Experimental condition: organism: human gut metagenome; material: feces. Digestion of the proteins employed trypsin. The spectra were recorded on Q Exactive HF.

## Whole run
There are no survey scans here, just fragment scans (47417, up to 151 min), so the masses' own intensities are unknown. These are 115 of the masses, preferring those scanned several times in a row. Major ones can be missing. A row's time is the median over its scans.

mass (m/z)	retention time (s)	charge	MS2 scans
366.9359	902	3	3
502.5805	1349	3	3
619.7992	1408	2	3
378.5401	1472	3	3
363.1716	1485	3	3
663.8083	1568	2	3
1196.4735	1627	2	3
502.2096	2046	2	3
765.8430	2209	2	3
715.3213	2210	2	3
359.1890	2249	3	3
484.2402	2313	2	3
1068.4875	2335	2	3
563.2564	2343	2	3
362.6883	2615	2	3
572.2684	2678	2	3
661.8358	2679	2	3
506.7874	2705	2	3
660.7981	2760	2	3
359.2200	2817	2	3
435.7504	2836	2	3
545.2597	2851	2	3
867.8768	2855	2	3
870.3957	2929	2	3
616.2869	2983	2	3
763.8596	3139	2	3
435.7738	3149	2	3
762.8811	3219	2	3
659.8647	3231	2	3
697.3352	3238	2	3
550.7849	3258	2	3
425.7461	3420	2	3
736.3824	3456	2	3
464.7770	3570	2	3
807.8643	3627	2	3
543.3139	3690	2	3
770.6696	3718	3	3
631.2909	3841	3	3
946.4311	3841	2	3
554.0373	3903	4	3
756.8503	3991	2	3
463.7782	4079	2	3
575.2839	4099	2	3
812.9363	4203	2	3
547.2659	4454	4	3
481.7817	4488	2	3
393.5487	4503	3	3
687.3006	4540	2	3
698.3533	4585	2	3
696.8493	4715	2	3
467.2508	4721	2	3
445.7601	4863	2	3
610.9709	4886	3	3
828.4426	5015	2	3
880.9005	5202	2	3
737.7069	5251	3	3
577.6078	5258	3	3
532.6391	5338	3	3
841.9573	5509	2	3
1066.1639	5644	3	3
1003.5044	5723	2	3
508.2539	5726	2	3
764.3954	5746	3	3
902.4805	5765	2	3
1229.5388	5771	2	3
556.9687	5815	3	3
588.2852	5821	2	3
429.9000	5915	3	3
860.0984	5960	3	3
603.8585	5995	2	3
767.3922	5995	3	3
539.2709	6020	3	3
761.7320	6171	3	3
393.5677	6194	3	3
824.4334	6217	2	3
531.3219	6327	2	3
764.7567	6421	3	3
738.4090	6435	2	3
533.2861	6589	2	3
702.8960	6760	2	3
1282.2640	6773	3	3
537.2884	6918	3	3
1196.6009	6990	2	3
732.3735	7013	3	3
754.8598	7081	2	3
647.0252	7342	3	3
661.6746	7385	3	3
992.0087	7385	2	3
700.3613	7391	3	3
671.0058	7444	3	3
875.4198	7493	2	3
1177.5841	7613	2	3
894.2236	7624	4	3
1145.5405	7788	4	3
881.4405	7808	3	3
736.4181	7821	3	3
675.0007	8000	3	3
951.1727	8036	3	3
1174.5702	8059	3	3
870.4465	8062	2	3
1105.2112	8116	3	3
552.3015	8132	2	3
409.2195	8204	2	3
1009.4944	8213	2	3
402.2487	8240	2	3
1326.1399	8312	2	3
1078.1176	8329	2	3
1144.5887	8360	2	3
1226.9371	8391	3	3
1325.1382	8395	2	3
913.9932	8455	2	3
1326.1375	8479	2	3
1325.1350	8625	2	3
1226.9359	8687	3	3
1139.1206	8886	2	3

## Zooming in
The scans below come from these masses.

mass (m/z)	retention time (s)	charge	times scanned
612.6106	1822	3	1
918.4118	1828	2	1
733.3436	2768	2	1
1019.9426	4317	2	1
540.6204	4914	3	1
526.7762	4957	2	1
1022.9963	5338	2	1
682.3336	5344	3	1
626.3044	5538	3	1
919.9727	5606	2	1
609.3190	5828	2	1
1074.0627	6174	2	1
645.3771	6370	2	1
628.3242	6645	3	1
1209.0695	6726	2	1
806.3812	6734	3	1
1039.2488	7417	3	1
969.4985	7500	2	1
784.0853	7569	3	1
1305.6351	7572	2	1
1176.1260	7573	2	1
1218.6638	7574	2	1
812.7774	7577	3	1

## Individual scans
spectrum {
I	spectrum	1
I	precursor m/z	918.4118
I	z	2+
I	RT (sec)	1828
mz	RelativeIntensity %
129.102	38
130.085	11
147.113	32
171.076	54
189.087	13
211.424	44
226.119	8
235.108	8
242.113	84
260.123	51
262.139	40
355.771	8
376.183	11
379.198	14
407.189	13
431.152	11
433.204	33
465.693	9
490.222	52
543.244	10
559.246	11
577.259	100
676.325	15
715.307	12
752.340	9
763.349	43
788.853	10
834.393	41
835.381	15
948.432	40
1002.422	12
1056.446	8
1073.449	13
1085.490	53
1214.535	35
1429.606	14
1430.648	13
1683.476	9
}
Peak annotations: y1+ = 147.113; y2+ = 262.139; y3+ = 376.183; y4+ = 433.204; y5+ = 490.222; y6+ = 577.259; y7+ = 676.325; y8+ = 763.349; y9+ = 834.393; y10+ = 948.432; y11+ = 1085.490; y11++ = 543.244; y12+ = 1214.535; y14+ = 1429.606; y14++ = 715.307; y15++ = 788.853; b2+ = 189.087; b3+ = 260.123; b4+ = 407.189; b9+ = 1002.422; b10+ = 1073.449; y1-H2O+ = 129.102; y1-NH3+ = 130.085; y6-H2O+ = 559.246; b2-H2O+ = 171.076; b3-H2O+ = 242.113; b10-NH3+ = 1056.446; a4+ = 379.198; internal FS = 235.108
Leading candidate: STAFSQEHNASVSGGNDK
Match confidence: near certain, 99%

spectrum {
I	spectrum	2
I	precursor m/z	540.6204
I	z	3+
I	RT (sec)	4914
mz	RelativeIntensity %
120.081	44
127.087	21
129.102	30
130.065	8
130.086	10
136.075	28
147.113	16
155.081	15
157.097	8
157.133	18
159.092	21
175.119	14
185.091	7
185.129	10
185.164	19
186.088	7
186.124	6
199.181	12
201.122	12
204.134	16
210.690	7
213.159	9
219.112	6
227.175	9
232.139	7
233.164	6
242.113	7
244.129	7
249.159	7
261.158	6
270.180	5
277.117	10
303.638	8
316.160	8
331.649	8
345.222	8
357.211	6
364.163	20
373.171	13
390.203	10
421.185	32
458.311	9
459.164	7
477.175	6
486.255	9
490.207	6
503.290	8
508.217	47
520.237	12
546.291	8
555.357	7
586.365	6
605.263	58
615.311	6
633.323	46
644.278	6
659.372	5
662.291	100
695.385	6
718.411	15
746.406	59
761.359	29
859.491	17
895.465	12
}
Peak annotations: y1+ = 147.113; y2+ = 204.134; y3+ = 364.163; y4+ = 421.185; y5+ = 508.217; y7+ = 662.291; y7++ = 331.649; y8+ = 761.359; b2+ = 244.129; b3+ = 373.171; b4+ = 520.237; b5+ = 633.323; b6+ = 746.406; b7+ = 859.491; y1-H2O+ = 129.102; y1-NH3+ = 130.086; y2-H2O+ = 186.124; y5-H2O+ = 490.207; y7-H2O+ = 644.278; b5-H2O+ = 615.311; a6+ = 718.411; internal GP-CO = 127.087; internal GP = 155.081; internal VG = 157.097; internal PS = 185.091; internal LV-CO = 185.164; internal II-CO = 199.181; internal LV = 213.159; internal II = 227.175; internal FI-CO = 233.164; internal GPS = 242.113; internal FI = 261.158; internal LVG = 270.180; internal EF = 277.117; internal EFI = 390.203; internal PSGC[Carbamidomethyl]G = 459.164; Imm-F = 120.081
Leading candidate: DKEFIILVGPSGC[Carbamidomethyl]GK
Match confidence: near certain, 99%

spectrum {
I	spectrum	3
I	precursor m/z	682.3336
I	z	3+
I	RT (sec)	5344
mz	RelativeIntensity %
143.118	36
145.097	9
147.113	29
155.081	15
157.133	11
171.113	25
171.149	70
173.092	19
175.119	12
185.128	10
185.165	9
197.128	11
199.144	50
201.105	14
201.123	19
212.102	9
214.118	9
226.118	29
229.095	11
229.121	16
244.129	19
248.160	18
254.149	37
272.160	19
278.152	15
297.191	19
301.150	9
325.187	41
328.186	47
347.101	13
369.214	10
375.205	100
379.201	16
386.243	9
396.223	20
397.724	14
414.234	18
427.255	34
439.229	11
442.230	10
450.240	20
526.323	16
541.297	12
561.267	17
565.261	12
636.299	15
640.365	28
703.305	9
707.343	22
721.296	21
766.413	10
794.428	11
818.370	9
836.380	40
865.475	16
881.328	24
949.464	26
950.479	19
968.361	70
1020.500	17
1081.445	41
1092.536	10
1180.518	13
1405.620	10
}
Peak annotations: y1+ = 147.113; y2+ = 278.152; y3+ = 375.205; y5+ = 561.267; y6+ = 721.296; y7+ = 881.328; y8+ = 968.361; y9+ = 1081.445; y10+ = 1180.518; y13+ = 1405.620; b2+ = 199.144; b3+ = 328.186; b4+ = 427.255; b5+ = 526.323; b6+ = 640.365; b9+ = 865.475; a2+ = 171.149; internal AV-CO = 143.118; internal PG = 155.081; internal AV = 171.113; internal LS = 201.123; internal NP = 212.102; internal VN = 214.118; internal PGA = 226.118; internal PGAV = 325.187; internal C[Carbamidomethyl]GE = 347.101; internal EVVN = 442.230
Leading candidate: VVEVVNPGAVLSC[Carbamidomethyl]C[Carbamidomethyl]GEPMK
Match confidence: near certain, 99%

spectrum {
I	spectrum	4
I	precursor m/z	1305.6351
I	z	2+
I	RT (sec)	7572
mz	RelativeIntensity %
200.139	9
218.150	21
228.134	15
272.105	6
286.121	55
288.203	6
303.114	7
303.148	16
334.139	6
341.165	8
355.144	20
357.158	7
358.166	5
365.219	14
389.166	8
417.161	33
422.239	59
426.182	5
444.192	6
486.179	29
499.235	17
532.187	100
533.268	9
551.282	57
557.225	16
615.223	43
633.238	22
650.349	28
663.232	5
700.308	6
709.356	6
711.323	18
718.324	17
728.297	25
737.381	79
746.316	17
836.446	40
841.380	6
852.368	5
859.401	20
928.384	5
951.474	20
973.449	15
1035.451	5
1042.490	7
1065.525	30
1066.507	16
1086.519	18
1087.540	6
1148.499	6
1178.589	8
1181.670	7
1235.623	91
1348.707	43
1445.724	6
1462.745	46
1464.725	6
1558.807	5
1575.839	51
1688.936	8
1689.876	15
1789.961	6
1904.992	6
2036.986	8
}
Peak annotations: y2+ = 218.150; y3+ = 365.219; y4+ = 422.239; y5+ = 551.282; y6+ = 650.349; y7+ = 737.381; y8+ = 836.446; y9+ = 951.474; y10+ = 1065.525; y11+ = 1178.589; y12+ = 1235.623; y13+ = 1348.707; y14+ = 1462.745; y15+ = 1575.839; y16+ = 1688.936; y17+ = 1789.961; y18+ = 1904.992; b5+ = 444.192; b11+ = 1148.499; y2-H2O+ = 200.139; y5-H2O+ = 533.268; y14-NH3+ = 1445.724; y15-NH3+ = 1558.807; b3-H2O+ = 272.105; b5-H2O+ = 426.182; b6-H2O+ = 557.225; internal LN = 228.134; internal MPG = 286.121; internal EGF = 334.139; internal MPGM = 417.161; internal PGMMD = 532.187; internal PGMMDT = 633.238
Leading candidate: ASMPGMMDTILNLGLNDVSVEGFAK
Match confidence: near certain, 99%

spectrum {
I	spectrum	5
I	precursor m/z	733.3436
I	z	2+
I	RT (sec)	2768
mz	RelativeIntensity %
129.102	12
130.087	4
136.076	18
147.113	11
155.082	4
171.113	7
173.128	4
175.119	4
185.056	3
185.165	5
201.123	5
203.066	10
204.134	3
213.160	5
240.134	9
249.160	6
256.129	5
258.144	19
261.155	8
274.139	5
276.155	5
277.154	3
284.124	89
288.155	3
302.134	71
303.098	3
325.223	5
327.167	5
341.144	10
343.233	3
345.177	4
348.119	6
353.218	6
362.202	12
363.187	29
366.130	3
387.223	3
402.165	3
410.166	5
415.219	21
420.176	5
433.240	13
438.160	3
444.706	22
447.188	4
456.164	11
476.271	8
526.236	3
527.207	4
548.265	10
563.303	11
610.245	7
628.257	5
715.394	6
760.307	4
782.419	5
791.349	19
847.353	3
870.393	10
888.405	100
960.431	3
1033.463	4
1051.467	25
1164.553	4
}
Peak annotations: y1+ = 147.113; y2+ = 204.134; y3+ = 261.155; y4+ = 362.202; y5+ = 433.240; y6+ = 548.265; y9+ = 791.349; y10+ = 888.405; y10++ = 444.706; y11+ = 1051.467; y11++ = 526.236; y12+ = 1164.553; b2+ = 203.066; b3+ = 302.134; b4+ = 415.219; y1-H2O+ = 129.102; y1-NH3+ = 130.087; y4-NH3+ = 345.177; y10-H2O+ = 870.393; b2-H2O+ = 185.056; b3-H2O+ = 284.124; a3+ = 274.139; a4+ = 387.223; internal PG = 155.082; internal VI-CO = 185.165; internal VI = 213.160; internal IY-CO = 249.160; internal IY = 277.154; internal PGGE = 341.144; internal PGGEDA = 527.207; Imm-Y = 136.076
Leading candidate: DSVIYPGGEDATGGK
Match confidence: near certain, 99%

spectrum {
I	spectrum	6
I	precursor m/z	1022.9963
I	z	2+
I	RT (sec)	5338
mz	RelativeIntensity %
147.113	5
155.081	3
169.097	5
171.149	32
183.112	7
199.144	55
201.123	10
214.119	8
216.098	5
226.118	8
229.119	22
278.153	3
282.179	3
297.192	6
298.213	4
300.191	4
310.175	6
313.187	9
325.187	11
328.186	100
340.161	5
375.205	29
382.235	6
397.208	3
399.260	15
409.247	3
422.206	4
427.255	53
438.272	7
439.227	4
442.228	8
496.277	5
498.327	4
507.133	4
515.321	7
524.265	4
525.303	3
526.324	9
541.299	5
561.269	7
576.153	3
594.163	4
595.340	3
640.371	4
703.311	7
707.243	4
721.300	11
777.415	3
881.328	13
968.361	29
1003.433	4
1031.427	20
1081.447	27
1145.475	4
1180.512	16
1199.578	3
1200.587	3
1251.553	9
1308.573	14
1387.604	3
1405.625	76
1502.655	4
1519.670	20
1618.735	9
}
The same neutral mass as scan 3, in a different charge state and at about the same time. Shared peaks include that scan's y3+, y5+, y6+, y7+, y8+, y9+, y10+ and y13+.
Peak annotations: y1+ = 147.113; y2+ = 278.153; y3+ = 375.205; y5+ = 561.269; y6+ = 721.300; y7+ = 881.328; y8+ = 968.361; y9+ = 1081.447; y10+ = 1180.512; y11+ = 1251.553; y12+ = 1308.573; y13+ = 1405.625; y13++ = 703.311; y14+ = 1519.670; y15+ = 1618.735; b2+ = 199.144; b3+ = 328.186; b4+ = 427.255; b5+ = 526.324; b6+ = 640.371; y13-H2O+ = 1387.604; b3-H2O+ = 310.175; b4-H2O+ = 409.247; b8-NH3+ = 777.415; a2+ = 171.149; a3+ = 300.191; a4+ = 399.260; a5+ = 498.327; internal PG = 155.081; internal LS-H2O = 183.112; internal LS = 201.123; internal VN = 214.119; internal PGA = 226.118; internal VE = 229.119; internal VVN = 313.187; internal PGAV = 325.187; internal NPGA = 340.161; internal PGAVL = 438.272; internal EVVN = 442.228; internal C[Carbamidomethyl]C[Carbamidomethyl]GE = 507.133; internal PGAVLS = 525.303
Leading candidate: VVEVVNPGAVLSC[Carbamidomethyl]C[Carbamidomethyl]GEPMK
Match confidence: near certain, 99%

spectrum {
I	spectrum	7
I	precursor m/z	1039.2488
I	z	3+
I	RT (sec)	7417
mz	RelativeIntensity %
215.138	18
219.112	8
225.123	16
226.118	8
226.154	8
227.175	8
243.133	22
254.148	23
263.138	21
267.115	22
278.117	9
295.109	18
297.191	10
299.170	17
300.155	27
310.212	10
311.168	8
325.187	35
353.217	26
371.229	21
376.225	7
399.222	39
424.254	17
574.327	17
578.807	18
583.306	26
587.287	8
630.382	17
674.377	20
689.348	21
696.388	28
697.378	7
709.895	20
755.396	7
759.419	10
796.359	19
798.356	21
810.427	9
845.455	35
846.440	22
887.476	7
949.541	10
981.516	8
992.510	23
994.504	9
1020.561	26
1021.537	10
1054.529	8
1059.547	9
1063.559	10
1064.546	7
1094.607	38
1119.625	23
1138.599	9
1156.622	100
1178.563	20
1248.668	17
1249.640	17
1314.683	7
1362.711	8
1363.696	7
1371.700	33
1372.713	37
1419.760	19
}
Peak annotations: y6+ = 630.382; y7+ = 759.419; y8+ = 887.476; y10+ = 1059.547; y11+ = 1156.622; y11++ = 578.807; y13+ = 1314.683; y14+ = 1371.700; b2+ = 243.133; b3+ = 300.155; b4+ = 399.222; b10+ = 981.516; b11+ = 1094.607; b13+ = 1248.668; y11-H2O+ = 1138.599; b2-H2O+ = 225.123; a2+ = 215.138; a4+ = 371.229; internal GVP = 254.148; internal VPL = 310.212; internal PGVA = 325.187; internal PGVAV = 424.254; internal PLVTGD = 583.306; y14+ 13C = 1372.713
Leading candidate: ELGVPLVTGDIPGVAVIIGSAPTAQEGVDLVK selected as M+1
Match confidence: very likely, 90%

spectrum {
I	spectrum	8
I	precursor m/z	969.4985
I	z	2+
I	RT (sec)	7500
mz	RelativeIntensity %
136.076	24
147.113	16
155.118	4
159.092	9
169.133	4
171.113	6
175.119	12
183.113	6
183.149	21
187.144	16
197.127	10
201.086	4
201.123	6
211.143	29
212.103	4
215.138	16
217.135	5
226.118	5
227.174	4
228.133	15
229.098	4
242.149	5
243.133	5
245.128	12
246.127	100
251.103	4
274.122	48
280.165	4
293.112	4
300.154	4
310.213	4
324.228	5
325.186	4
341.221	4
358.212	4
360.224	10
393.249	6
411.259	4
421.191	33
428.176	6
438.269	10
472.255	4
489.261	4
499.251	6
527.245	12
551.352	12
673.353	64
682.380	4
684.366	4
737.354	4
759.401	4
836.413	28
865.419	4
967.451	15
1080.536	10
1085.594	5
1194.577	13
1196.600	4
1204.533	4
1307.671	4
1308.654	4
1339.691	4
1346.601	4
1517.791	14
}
Peak annotations: y1+ = 147.113; y3+ = 360.224; y4+ = 489.261; y6+ = 673.353; y7+ = 836.413; y8+ = 967.451; y9+ = 1080.536; y10+ = 1194.577; y11+ = 1307.671; y13+ = 1517.791; y13++ = 759.401; b2+ = 274.122; b3+ = 421.191; a2+ = 246.127; internal PL-CO = 183.149; internal PL = 211.143; internal FP-CO = 217.135; internal LL = 227.174; internal LN = 228.133; internal FP = 245.128; internal PLL = 324.228; internal LFP = 358.212; internal PSEN = 428.176; internal PLLN = 438.269; internal LNLM = 472.255; internal PSENV = 527.245; internal PLLNL = 551.352; Imm-Y = 136.076
Leading candidate: C[Carbamidomethyl]LFPLLNLMYPSENVK
Match confidence: likely, 65%
Could also be: C[Carbamidomethyl]LFPLLNLMYPSVNEK (long shot, 35%)

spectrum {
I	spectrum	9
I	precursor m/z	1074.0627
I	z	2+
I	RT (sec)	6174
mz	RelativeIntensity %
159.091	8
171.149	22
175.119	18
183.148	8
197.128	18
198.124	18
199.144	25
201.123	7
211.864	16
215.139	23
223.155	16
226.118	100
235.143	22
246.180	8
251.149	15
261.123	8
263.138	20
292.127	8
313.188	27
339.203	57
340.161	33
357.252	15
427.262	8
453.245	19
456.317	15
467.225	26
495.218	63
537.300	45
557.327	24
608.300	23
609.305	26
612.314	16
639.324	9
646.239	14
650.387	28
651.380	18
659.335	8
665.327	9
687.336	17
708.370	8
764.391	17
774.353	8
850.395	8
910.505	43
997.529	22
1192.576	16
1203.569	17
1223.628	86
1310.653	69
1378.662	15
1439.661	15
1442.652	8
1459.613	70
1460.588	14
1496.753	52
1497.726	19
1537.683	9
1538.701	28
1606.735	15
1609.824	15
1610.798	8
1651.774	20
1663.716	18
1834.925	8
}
Peak annotations: y2+ = 246.180; y4+ = 537.300; y5+ = 650.387; y7+ = 910.505; y8+ = 997.529; y10+ = 1223.628; y10++ = 612.314; y11+ = 1310.653; y12+ = 1496.753; y13+ = 1609.824; y15+ = 1834.925; b2+ = 199.144; b3+ = 313.188; b6+ = 651.380; b13+ = 1497.726; b14+ = 1610.798; a2+ = 171.149; internal PQL = 339.203; internal NPQ = 340.161; internal NPQL = 453.245; internal PYLYQ = 665.327; internal PESPYL = 687.336; internal PYLYQV = 764.391; Imm-W = 159.091
Leading candidate: VVNPQLWSPESPYLYQVK
Match confidence: near certain, 99%

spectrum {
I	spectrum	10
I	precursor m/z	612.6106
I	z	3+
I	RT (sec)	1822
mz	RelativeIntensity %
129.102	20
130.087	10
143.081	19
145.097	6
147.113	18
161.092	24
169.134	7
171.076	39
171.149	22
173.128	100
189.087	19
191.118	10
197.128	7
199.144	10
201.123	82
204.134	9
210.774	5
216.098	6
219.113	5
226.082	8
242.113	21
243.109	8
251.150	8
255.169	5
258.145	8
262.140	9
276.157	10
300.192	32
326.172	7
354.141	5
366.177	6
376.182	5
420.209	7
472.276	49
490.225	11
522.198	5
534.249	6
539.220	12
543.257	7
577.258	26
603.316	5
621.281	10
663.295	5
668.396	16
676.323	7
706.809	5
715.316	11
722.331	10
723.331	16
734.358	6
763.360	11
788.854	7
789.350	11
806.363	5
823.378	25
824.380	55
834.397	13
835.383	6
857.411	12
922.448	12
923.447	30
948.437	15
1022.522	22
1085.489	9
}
Same neutral mass as scan 1, in a different charge state and at about the same time. Shared peaks include scan 1's y7+, y8+, y9+, y10+, y11+, y11++, y14++ and y15++.
Peak annotations: y1+ = 147.113; y2+ = 262.140; y3+ = 376.182; y5+ = 490.225; y6+ = 577.258; y7+ = 676.323; y8+ = 763.360; y9+ = 834.397; y10+ = 948.437; y11+ = 1085.489; y11++ = 543.257; y14++ = 715.316; y15++ = 788.854; y16++ = 824.380; b2+ = 189.087; y1-H2O+ = 129.102; y1-NH3+ = 130.087; y11-H2O++ = 534.249; y13-NH3++ = 663.295; y14-NH3++ = 706.809; b2-H2O+ = 171.076; b3-H2O+ = 242.113; b12-H2O++ = 621.281; a2+ = 161.092; internal ASV = 258.145; y15++ 13C = 789.350
Leading candidate: STAFSQEHNASVSGGNDK
Match confidence: near certain, 99%

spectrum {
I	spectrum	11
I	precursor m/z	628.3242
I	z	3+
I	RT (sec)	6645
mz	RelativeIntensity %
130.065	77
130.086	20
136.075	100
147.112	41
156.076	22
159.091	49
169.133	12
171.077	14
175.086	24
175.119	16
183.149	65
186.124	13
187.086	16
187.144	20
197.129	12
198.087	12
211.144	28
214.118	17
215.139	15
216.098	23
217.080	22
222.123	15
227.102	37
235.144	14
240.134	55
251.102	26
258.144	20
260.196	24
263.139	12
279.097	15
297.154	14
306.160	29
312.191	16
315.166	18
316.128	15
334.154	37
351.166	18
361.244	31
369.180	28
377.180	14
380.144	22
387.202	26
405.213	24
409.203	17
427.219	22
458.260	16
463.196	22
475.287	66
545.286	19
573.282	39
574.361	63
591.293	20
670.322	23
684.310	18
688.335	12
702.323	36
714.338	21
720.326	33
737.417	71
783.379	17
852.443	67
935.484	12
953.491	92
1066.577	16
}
Peak annotations: y1+ = 147.112; y2+ = 260.196; y3+ = 361.244; y4+ = 475.287; y5+ = 574.361; y6+ = 737.417; y7+ = 852.443; y8+ = 953.491; y9+ = 1066.577; b2+ = 258.144; b3+ = 405.213; b4+ = 591.293; b5+ = 720.326; y1-NH3+ = 130.086; y4-NH3+ = 458.260; y8-H2O+ = 935.484; b2-H2O+ = 240.134; b3-H2O+ = 387.202; b4-H2O+ = 573.282; b5-H2O+ = 702.323; internal PL-CO = 183.149; internal VN-CO = 186.124; internal LT-CO = 187.144; internal LT-H2O = 197.129; internal NT-H2O = 198.087; internal PL = 211.144; internal VN = 214.118; internal LT = 215.139; internal NT = 216.098; internal TD = 217.080; internal EP = 227.102; internal YV-CO = 235.144; internal DY-CO = 251.102; internal YV = 263.139; internal DY = 279.097; internal VNT-H2O = 297.154; internal FW-CO = 306.160; internal PLT = 312.191; internal VNT = 315.166; internal WE = 316.128; internal FW = 334.154; internal YVN = 377.180; internal TDY = 380.144; internal PLTD = 427.219; internal FWE = 463.196; Imm-Y = 136.075; Imm-W = 159.091
Leading candidate: EKFWEPLTDYVNTLK
Match confidence: near certain, 99%

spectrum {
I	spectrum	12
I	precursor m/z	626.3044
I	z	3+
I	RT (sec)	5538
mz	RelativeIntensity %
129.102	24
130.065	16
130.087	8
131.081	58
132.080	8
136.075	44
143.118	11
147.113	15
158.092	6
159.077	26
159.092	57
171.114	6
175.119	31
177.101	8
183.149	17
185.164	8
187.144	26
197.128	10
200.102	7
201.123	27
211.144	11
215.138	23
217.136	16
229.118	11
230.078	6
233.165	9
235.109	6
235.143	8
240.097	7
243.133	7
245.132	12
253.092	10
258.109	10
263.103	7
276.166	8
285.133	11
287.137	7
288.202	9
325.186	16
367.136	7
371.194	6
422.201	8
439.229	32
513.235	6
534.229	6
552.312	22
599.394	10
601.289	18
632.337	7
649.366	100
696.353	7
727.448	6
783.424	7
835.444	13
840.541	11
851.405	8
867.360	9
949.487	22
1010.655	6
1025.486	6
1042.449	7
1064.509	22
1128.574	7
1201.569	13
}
Peak annotations: y1+ = 175.119; y2+ = 276.166; y3+ = 439.229; y4+ = 552.312; y5+ = 649.366; y5++ = 325.186; y6+ = 835.444; y7+ = 949.487; y8+ = 1064.509; y9+ = 1201.569; y9++ = 601.289; b2+ = 159.077; b3+ = 287.137; b9+ = 1042.449; y1-NH3+ = 158.092; y3-NH3+ = 422.201; y5-NH3+ = 632.337; y13-NH3++ = 851.405; a2+ = 131.081; internal PI-CO = 183.149; internal AQ = 200.102; internal PI = 211.144; internal EL-CO = 215.138; internal DN = 230.078; internal QE-H2O = 240.097; internal EL = 243.133; internal HD = 253.092; internal QE = 258.109; internal FH = 285.133; internal HDN = 367.136; internal QEL = 371.194; Imm-Y = 136.075; Imm-W = 159.092
Leading candidate: SAQELFHDNWPIYTR
Match confidence: near certain, 99%

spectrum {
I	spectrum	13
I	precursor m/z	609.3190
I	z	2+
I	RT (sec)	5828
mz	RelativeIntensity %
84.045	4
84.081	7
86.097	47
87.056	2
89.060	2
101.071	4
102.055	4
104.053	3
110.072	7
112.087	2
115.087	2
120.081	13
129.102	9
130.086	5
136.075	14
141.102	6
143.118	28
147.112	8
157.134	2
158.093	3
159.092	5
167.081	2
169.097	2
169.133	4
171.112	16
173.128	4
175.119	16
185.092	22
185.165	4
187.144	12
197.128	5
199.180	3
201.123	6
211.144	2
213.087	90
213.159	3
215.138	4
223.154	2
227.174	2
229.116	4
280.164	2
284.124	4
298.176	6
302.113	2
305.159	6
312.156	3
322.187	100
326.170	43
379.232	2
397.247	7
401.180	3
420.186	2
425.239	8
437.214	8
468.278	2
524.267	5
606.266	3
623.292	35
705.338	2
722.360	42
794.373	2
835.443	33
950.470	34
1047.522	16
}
Peak annotations: y1+ = 175.119; y2+ = 322.187; y3+ = 437.214; y4+ = 623.292; y5+ = 722.360; y6+ = 835.443; y7+ = 950.470; y8+ = 1047.522; y8++ = 524.267; b2+ = 171.112; y1-NH3+ = 158.093; y2-NH3+ = 305.159; y3-NH3+ = 420.186; y4-NH3+ = 606.266; y5-NH3+ = 705.338; a2+ = 143.118; internal AP-CO = 141.102; internal AP = 169.097; internal PD-CO = 185.092; internal IV-CO = 185.165; internal DI-CO = 201.123; internal PD = 213.087; internal IV = 213.159; internal DI = 229.116; internal APD = 284.124; internal WD = 302.113; internal PDI = 326.170; internal VWD = 401.180; internal PDIV = 425.239; Imm-L/I = 86.097; Imm-R-NH3 = 112.087; Imm-F = 120.081; Imm-W = 159.092
Leading candidate: VAPDIVWDFR
Match confidence: near certain, 99%

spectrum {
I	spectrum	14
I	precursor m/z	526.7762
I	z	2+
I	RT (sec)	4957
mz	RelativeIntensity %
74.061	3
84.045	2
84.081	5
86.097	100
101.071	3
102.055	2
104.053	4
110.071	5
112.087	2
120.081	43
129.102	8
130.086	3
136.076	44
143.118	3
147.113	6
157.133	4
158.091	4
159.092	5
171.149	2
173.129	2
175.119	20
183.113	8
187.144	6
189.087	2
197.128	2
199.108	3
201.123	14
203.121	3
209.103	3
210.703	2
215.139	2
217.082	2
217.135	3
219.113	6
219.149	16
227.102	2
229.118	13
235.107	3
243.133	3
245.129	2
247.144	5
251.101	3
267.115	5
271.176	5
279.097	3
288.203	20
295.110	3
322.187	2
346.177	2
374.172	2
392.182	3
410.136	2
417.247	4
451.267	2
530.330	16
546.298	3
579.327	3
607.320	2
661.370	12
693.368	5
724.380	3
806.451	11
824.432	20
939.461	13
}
Peak annotations: y1+ = 175.119; y2+ = 288.203; y3+ = 417.247; y4+ = 530.330; y5+ = 661.370; y6+ = 824.432; y7+ = 939.461; b2+ = 229.118; b3+ = 392.182; y1-NH3+ = 158.091; y2-NH3+ = 271.176; y5-H2O++ = 322.187; b3-H2O+ = 374.172; a2+ = 201.123; internal LE-CO = 215.139; internal ML-CO = 217.135; internal LE = 243.133; internal ML = 245.129; internal DY-CO = 251.101; internal YM-CO = 267.115; internal DY = 279.097; internal YM = 295.110; internal DYM = 410.136; Imm-E-H2O = 84.045; Imm-L/I = 86.097; Imm-E = 102.055; Imm-M = 104.053; Imm-R-NH3 = 112.087; Imm-Y = 136.076
Leading candidate: IDYMLELR
Match confidence: near certain, 99%

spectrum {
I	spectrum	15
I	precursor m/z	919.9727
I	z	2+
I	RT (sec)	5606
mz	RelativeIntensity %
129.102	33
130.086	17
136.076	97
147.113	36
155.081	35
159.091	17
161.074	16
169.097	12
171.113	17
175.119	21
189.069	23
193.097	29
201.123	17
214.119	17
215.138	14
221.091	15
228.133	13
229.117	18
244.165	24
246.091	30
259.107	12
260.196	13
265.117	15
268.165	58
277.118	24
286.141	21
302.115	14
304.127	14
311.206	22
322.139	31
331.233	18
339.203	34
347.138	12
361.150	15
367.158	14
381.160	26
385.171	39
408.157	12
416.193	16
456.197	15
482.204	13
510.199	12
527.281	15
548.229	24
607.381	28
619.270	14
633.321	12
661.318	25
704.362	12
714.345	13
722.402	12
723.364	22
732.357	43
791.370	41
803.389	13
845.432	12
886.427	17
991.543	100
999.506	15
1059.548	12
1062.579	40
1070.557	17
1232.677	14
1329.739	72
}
Peak annotations: y1+ = 147.113; y2+ = 260.196; y3+ = 331.233; y5+ = 607.381; y6+ = 722.402; y9+ = 991.543; y10+ = 1062.579; y12+ = 1232.677; y13+ = 1329.739; b2+ = 189.069; b3+ = 246.091; b5+ = 510.199; y1-H2O+ = 129.102; y1-NH3+ = 130.086; a2+ = 161.074; a5+ = 482.204; internal PGL = 268.165; internal GYT-H2O = 304.127; internal GYT = 322.139; internal PGLA = 339.203; internal PTAD = 385.171; internal PTADY = 548.229; internal PTADYI = 661.318; Imm-Y = 136.076
Leading candidate: GMGYTPGLAPTADYIAIK
Match confidence: near certain, 99%

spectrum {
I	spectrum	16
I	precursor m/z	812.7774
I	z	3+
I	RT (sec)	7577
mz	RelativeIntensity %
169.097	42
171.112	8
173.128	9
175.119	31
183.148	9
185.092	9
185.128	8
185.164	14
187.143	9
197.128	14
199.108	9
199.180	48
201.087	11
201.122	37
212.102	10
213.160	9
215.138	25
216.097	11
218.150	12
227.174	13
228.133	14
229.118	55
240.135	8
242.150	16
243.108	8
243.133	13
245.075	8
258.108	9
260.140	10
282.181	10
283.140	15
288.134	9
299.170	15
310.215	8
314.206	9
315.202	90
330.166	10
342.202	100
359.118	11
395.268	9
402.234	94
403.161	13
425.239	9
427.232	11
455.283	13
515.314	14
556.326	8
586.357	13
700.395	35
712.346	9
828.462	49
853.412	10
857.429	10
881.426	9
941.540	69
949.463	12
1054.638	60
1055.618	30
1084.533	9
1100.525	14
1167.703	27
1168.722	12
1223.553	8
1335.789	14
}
Peak annotations: y2+ = 218.150; y3+ = 315.202; y4+ = 402.234; y5+ = 515.314; y6+ = 586.357; y7+ = 700.395; y8+ = 828.462; y9+ = 941.540; y10+ = 1054.638; y11+ = 1167.703; y13+ = 1335.789; b2+ = 229.118; b3+ = 342.202; b4+ = 455.283; b5+ = 556.326; b7+ = 857.429; b9+ = 1100.525; a2+ = 201.122; a3+ = 314.206; internal PA = 169.097; internal SP = 185.092; internal AI = 185.128; internal IT-CO = 187.143; internal IT-H2O = 197.128; internal II-CO = 199.180; internal NP = 212.102; internal IT = 215.138; internal II = 227.174; internal IQ = 242.150; internal QN = 243.108; internal DE = 245.075; internal TW-CO = 260.140; internal PAI = 282.181; internal NPA = 283.140; internal TW = 288.134; internal NAL = 299.170; internal DEN = 359.118; internal PAIL = 395.268; internal TWD = 403.161; internal IQNA = 427.232
Leading candidate: IDIITWDENPAILIQNALSPAK selected as M+1
Match confidence: near certain, 99%

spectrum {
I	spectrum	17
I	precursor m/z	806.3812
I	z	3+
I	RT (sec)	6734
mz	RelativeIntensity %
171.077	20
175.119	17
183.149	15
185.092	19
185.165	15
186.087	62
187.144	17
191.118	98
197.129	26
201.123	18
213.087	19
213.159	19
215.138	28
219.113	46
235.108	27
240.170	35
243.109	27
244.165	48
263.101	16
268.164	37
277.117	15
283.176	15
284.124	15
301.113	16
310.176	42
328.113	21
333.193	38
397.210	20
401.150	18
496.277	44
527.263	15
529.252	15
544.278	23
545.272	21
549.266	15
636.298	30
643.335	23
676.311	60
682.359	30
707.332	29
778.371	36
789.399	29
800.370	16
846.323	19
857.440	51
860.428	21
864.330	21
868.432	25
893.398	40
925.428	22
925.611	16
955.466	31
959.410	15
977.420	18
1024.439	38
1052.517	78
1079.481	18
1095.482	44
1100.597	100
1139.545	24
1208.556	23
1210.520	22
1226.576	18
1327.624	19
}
Peak annotations: y2+ = 310.176; y4+ = 496.277; y5+ = 682.359; y6+ = 868.432; y7+ = 955.466; y8+ = 1052.517; y9+ = 1139.545; y10+ = 1226.576; y11+ = 1327.624; b2+ = 219.113; b8+ = 864.330; b9+ = 977.420; y10-H2O+ = 1208.556; b8-H2O+ = 846.323; b9-H2O+ = 959.410; a2+ = 191.118; parent-H2O+++ = 800.370; internal DGQ = 301.113
Leading candidate: AFEDGQDTILTSSPSWWSVYK
Match confidence: near certain, 99%

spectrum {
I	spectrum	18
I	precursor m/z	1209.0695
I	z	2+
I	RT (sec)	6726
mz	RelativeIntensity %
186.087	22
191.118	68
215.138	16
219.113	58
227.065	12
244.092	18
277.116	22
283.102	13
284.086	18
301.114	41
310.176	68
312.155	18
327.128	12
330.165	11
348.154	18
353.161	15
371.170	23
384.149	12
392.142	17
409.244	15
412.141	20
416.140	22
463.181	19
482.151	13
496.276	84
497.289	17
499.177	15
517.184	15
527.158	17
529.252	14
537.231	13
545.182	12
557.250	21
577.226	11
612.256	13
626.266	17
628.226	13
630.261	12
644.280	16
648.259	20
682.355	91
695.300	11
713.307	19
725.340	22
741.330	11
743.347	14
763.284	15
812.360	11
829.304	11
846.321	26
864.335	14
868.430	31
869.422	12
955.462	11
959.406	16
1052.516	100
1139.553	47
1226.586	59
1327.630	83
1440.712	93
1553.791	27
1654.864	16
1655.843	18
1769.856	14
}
Same neutral mass as scan 17, at another charge and at about the same time. Recurring here: that scan's y4+, y5+, y6+, y7+, y8+, y9+, y10+ and y11+.
Peak annotations: y2+ = 310.176; y3+ = 409.244; y4+ = 496.276; y5+ = 682.355; y6+ = 868.430; y7+ = 955.462; y8+ = 1052.516; y9+ = 1139.553; y10+ = 1226.586; y11+ = 1327.630; y12+ = 1440.712; y13+ = 1553.791; y15+ = 1769.856; b2+ = 219.113; b3+ = 348.154; b4+ = 463.181; b6+ = 648.259; b7+ = 763.284; b8+ = 864.335; b8-H2O+ = 846.321; b9-H2O+ = 959.406; a2+ = 191.118; internal GQ = 186.087; internal TI = 215.138; internal QD = 244.092; internal FE = 277.116; internal DGQ = 301.114; internal DTI-H2O = 312.155; internal DTI = 330.165; internal PSW-H2O = 353.161; internal PSW = 371.170; internal FED = 392.142; internal DGQD = 416.140; internal PSWW = 557.250; internal PSWWS = 644.280; internal PSWWSV = 743.347
Leading candidate: AFEDGQDTILTSSPSWWSVYK
Match confidence: near certain, 99%

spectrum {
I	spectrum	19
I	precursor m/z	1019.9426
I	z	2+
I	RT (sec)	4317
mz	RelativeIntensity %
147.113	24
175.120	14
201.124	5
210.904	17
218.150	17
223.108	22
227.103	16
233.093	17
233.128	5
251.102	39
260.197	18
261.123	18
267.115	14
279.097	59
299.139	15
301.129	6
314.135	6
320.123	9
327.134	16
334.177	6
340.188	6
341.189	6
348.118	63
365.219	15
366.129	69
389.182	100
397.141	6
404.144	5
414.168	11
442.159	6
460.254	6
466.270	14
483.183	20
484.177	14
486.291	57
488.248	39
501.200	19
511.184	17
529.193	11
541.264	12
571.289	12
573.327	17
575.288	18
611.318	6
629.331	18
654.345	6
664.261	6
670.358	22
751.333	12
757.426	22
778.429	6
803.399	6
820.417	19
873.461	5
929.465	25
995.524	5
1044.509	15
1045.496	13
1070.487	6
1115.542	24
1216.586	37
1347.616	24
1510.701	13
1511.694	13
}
Peak annotations: y1+ = 147.113; y2+ = 218.150; y3+ = 365.219; y4+ = 466.270; y5+ = 629.331; y6+ = 757.426; y8+ = 929.465; y9+ = 1044.509; y10+ = 1115.542; y11+ = 1216.586; y12+ = 1347.616; y13+ = 1510.701; b2+ = 279.097; b3+ = 366.129; b4+ = 529.193; y2-NH3+ = 201.124; y5-H2O+ = 611.318; b3-H2O+ = 348.118; b4-H2O+ = 511.184; a2+ = 251.102; a4+ = 501.200; internal YY-CO = 299.139; internal YY = 327.134; internal SYY = 414.168; y13+ 13C = 1511.694
Leading candidate: YDSYYMTADGDKYTFAK
Match confidence: near certain, 99%

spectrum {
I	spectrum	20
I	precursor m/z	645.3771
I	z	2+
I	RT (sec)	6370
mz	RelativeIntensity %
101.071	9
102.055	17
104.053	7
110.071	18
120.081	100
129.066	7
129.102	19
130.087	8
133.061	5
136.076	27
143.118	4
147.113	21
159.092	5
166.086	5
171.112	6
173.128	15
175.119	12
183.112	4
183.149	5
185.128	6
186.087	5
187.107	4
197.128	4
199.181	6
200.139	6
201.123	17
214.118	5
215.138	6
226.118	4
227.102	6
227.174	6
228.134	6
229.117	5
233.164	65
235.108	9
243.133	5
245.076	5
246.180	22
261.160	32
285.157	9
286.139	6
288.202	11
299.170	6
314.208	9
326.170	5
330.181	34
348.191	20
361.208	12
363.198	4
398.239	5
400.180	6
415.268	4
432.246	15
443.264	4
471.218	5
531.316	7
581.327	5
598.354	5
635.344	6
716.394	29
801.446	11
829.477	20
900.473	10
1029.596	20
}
Peak annotations: y1+ = 147.113; y2+ = 246.180; y3+ = 361.208; y4+ = 432.246; y5+ = 531.316; y7+ = 716.394; y8+ = 829.477; y10+ = 1029.596; b2+ = 261.160; b3+ = 348.191; y1-H2O+ = 129.102; y1-NH3+ = 130.087; b3-H2O+ = 330.181; b4-H2O+ = 443.264; a2+ = 233.164; internal VA-CO = 143.118; internal VA = 171.112; internal SL-CO = 173.128; internal SL-H2O = 183.112; internal LA = 185.128; internal AN = 186.087; internal LL-CO = 199.181; internal SL = 201.123; internal NV = 214.118; internal LL = 227.174; internal FS = 235.108; internal ANV = 285.157; internal VAD = 286.139; internal LAN = 299.170; internal SLL = 314.208; internal LANV = 398.239; internal NVAD = 400.180; Imm-F = 120.081
Leading candidate: IFSLLANVADVK
Match confidence: toss-up, 50%
Could also be: LFSLLANVADVK (toss-up, 50%)

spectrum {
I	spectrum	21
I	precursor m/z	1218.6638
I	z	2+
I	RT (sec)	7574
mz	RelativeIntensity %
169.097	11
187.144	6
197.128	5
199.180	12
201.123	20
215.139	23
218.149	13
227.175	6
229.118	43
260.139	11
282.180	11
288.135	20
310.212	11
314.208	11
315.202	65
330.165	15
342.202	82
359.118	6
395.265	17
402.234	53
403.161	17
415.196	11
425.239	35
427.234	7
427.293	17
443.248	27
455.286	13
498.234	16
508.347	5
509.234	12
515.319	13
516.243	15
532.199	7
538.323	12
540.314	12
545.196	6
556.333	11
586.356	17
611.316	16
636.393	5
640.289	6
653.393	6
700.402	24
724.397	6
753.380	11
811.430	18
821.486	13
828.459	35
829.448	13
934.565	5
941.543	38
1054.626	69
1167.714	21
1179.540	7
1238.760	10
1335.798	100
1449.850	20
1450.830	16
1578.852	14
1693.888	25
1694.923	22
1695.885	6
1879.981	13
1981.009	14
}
Peak annotations: y2+ = 218.149; y3+ = 315.202; y4+ = 402.234; y5+ = 515.319; y6+ = 586.356; y7+ = 700.402; y8+ = 828.459; y9+ = 941.543; y10+ = 1054.626; y11+ = 1167.714; y12+ = 1238.760; y13+ = 1335.798; y14+ = 1449.850; y16+ = 1693.888; y17+ = 1879.981; b2+ = 229.118; b3+ = 342.202; b4+ = 455.286; b5+ = 556.333; y8-NH3+ = 811.430; b5-H2O+ = 538.323; b6-H2O+ = 724.397; a2+ = 201.123; a3+ = 314.208; a4+ = 427.293; internal PA = 169.097; internal IT-CO = 187.144; internal IT-H2O = 197.128; internal II-CO = 199.180; internal IT = 215.139; internal II = 227.175; internal TW-CO = 260.139; internal PAI = 282.180; internal TW = 288.135; internal DEN = 359.118; internal PAIL = 395.265; internal TWD = 403.161; internal DIIT = 443.248; internal PAILI = 508.347; internal ITWD = 516.243; internal TWDE = 532.199; internal WDEN = 545.196
Leading candidate: IDIITWDENPAILIQNALSPAK selected as M+1
Match confidence: near certain, 99%

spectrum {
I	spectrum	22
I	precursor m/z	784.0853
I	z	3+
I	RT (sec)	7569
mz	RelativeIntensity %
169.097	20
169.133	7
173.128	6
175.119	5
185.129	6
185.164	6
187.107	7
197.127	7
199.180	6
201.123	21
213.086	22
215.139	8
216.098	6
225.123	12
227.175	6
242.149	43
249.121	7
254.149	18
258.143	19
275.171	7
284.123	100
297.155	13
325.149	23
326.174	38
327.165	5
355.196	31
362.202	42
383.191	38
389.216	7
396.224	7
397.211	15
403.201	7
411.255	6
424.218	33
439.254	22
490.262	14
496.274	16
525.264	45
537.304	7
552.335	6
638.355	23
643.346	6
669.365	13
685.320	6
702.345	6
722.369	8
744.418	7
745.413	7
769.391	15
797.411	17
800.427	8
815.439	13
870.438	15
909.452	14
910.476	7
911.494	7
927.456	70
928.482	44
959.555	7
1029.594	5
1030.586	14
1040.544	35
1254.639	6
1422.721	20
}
Peak annotations: y2+ = 275.171; y3+ = 362.202; y4+ = 525.264; y5+ = 638.355; y6+ = 769.391; y7+ = 870.438; y8+ = 927.456; y9+ = 1040.544; y11+ = 1254.639; y13+ = 1422.721; b2+ = 242.149; b3+ = 389.216; b4+ = 490.262; b6+ = 702.345; b7+ = 815.439; y2-NH3+ = 258.143; y8-H2O+ = 909.452; b2-NH3+ = 225.123; b6-NH3+ = 685.320; b7-H2O+ = 797.411; b8-NH3+ = 911.494; internal PA = 169.097; internal LL-CO = 199.180; internal PD = 213.086; internal SQ = 216.098; internal LL = 227.175; internal FT = 249.121; internal PAD = 284.123; internal PADV = 383.191; internal IGTM = 403.201; internal PDLL = 439.254; internal PADVI = 496.274
Leading candidate: IQFTPDLLPADVIGTMIYSQK
Match confidence: near certain, 99%

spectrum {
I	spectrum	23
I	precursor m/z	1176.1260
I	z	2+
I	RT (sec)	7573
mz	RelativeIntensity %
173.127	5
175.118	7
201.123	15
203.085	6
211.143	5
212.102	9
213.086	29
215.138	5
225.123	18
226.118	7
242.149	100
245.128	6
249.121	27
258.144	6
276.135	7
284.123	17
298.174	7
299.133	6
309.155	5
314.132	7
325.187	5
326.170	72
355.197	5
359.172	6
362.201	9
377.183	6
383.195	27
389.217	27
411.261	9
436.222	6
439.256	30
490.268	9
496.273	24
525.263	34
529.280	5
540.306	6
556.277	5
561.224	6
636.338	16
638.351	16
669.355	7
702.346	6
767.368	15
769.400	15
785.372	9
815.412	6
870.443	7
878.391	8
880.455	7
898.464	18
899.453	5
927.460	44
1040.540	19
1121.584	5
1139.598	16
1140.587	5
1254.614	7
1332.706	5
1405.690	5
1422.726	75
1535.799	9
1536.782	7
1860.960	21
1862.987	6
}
Peak annotations: y3+ = 362.201; y4+ = 525.263; y5+ = 638.351; y6+ = 769.400; y7+ = 870.443; y8+ = 927.460; y9+ = 1040.540; y10+ = 1139.598; y13+ = 1422.726; y14+ = 1535.799; y17+ = 1860.960; b2+ = 242.149; b3+ = 389.217; b4+ = 490.268; b6+ = 702.346; y2-NH3+ = 258.144; y10-H2O+ = 1121.584; y13-NH3+ = 1405.690; b2-NH3+ = 225.123; internal LP = 211.143; internal PD = 213.086; internal FT = 249.121; internal QF = 276.135; internal PAD = 284.123; internal TPD = 314.132; internal PDL = 326.170; internal QFT-H2O = 359.172; internal QFT = 377.183; internal PADV = 383.195; internal PDLL = 439.256; internal PADVI = 496.273
Leading candidate: IQFTPDLLPADVIGTMIYSQK selected as M+1
Match confidence: near certain, 99%

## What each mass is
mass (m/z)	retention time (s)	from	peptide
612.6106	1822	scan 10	STAFSQEHNASVSGGNDK
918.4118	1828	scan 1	STAFSQEHNASVSGGNDK
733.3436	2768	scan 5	DSVIYPGGEDATGGK
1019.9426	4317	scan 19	YDSYYMTADGDKYTFAK
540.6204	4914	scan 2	DKEFIILVGPSGC[Carbamidomethyl]GK
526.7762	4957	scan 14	IDYMLELR
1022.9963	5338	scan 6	VVEVVNPGAVLSC[Carbamidomethyl]C[Carbamidomethyl]GEPMK
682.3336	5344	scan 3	VVEVVNPGAVLSC[Carbamidomethyl]C[Carbamidomethyl]GEPMK
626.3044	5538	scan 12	SAQELFHDNWPIYTR
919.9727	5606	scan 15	GMGYTPGLAPTADYIAIK
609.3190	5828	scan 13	VAPDIVWDFR
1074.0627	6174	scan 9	VVNPQLWSPESPYLYQVK
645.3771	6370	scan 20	IFSLLANVADVK (I or L uncertain)
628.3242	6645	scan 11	EKFWEPLTDYVNTLK
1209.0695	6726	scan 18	AFEDGQDTILTSSPSWWSVYK
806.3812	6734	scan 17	AFEDGQDTILTSSPSWWSVYK
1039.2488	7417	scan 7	ELGVPLVTGDIPGVAVIIGSAPTAQEGVDLVK selected as M+1
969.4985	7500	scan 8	C[Carbamidomethyl]LFPLLNLMYPSENVK (uncertain)
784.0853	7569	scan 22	IQFTPDLLPADVIGTMIYSQK
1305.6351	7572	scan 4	ASMPGMMDTILNLGLNDVSVEGFAK
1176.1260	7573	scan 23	IQFTPDLLPADVIGTMIYSQK selected as M+1
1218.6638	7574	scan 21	IDIITWDENPAILIQNALSPAK selected as M+1
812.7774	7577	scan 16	IDIITWDENPAILIQNALSPAK selected as M+1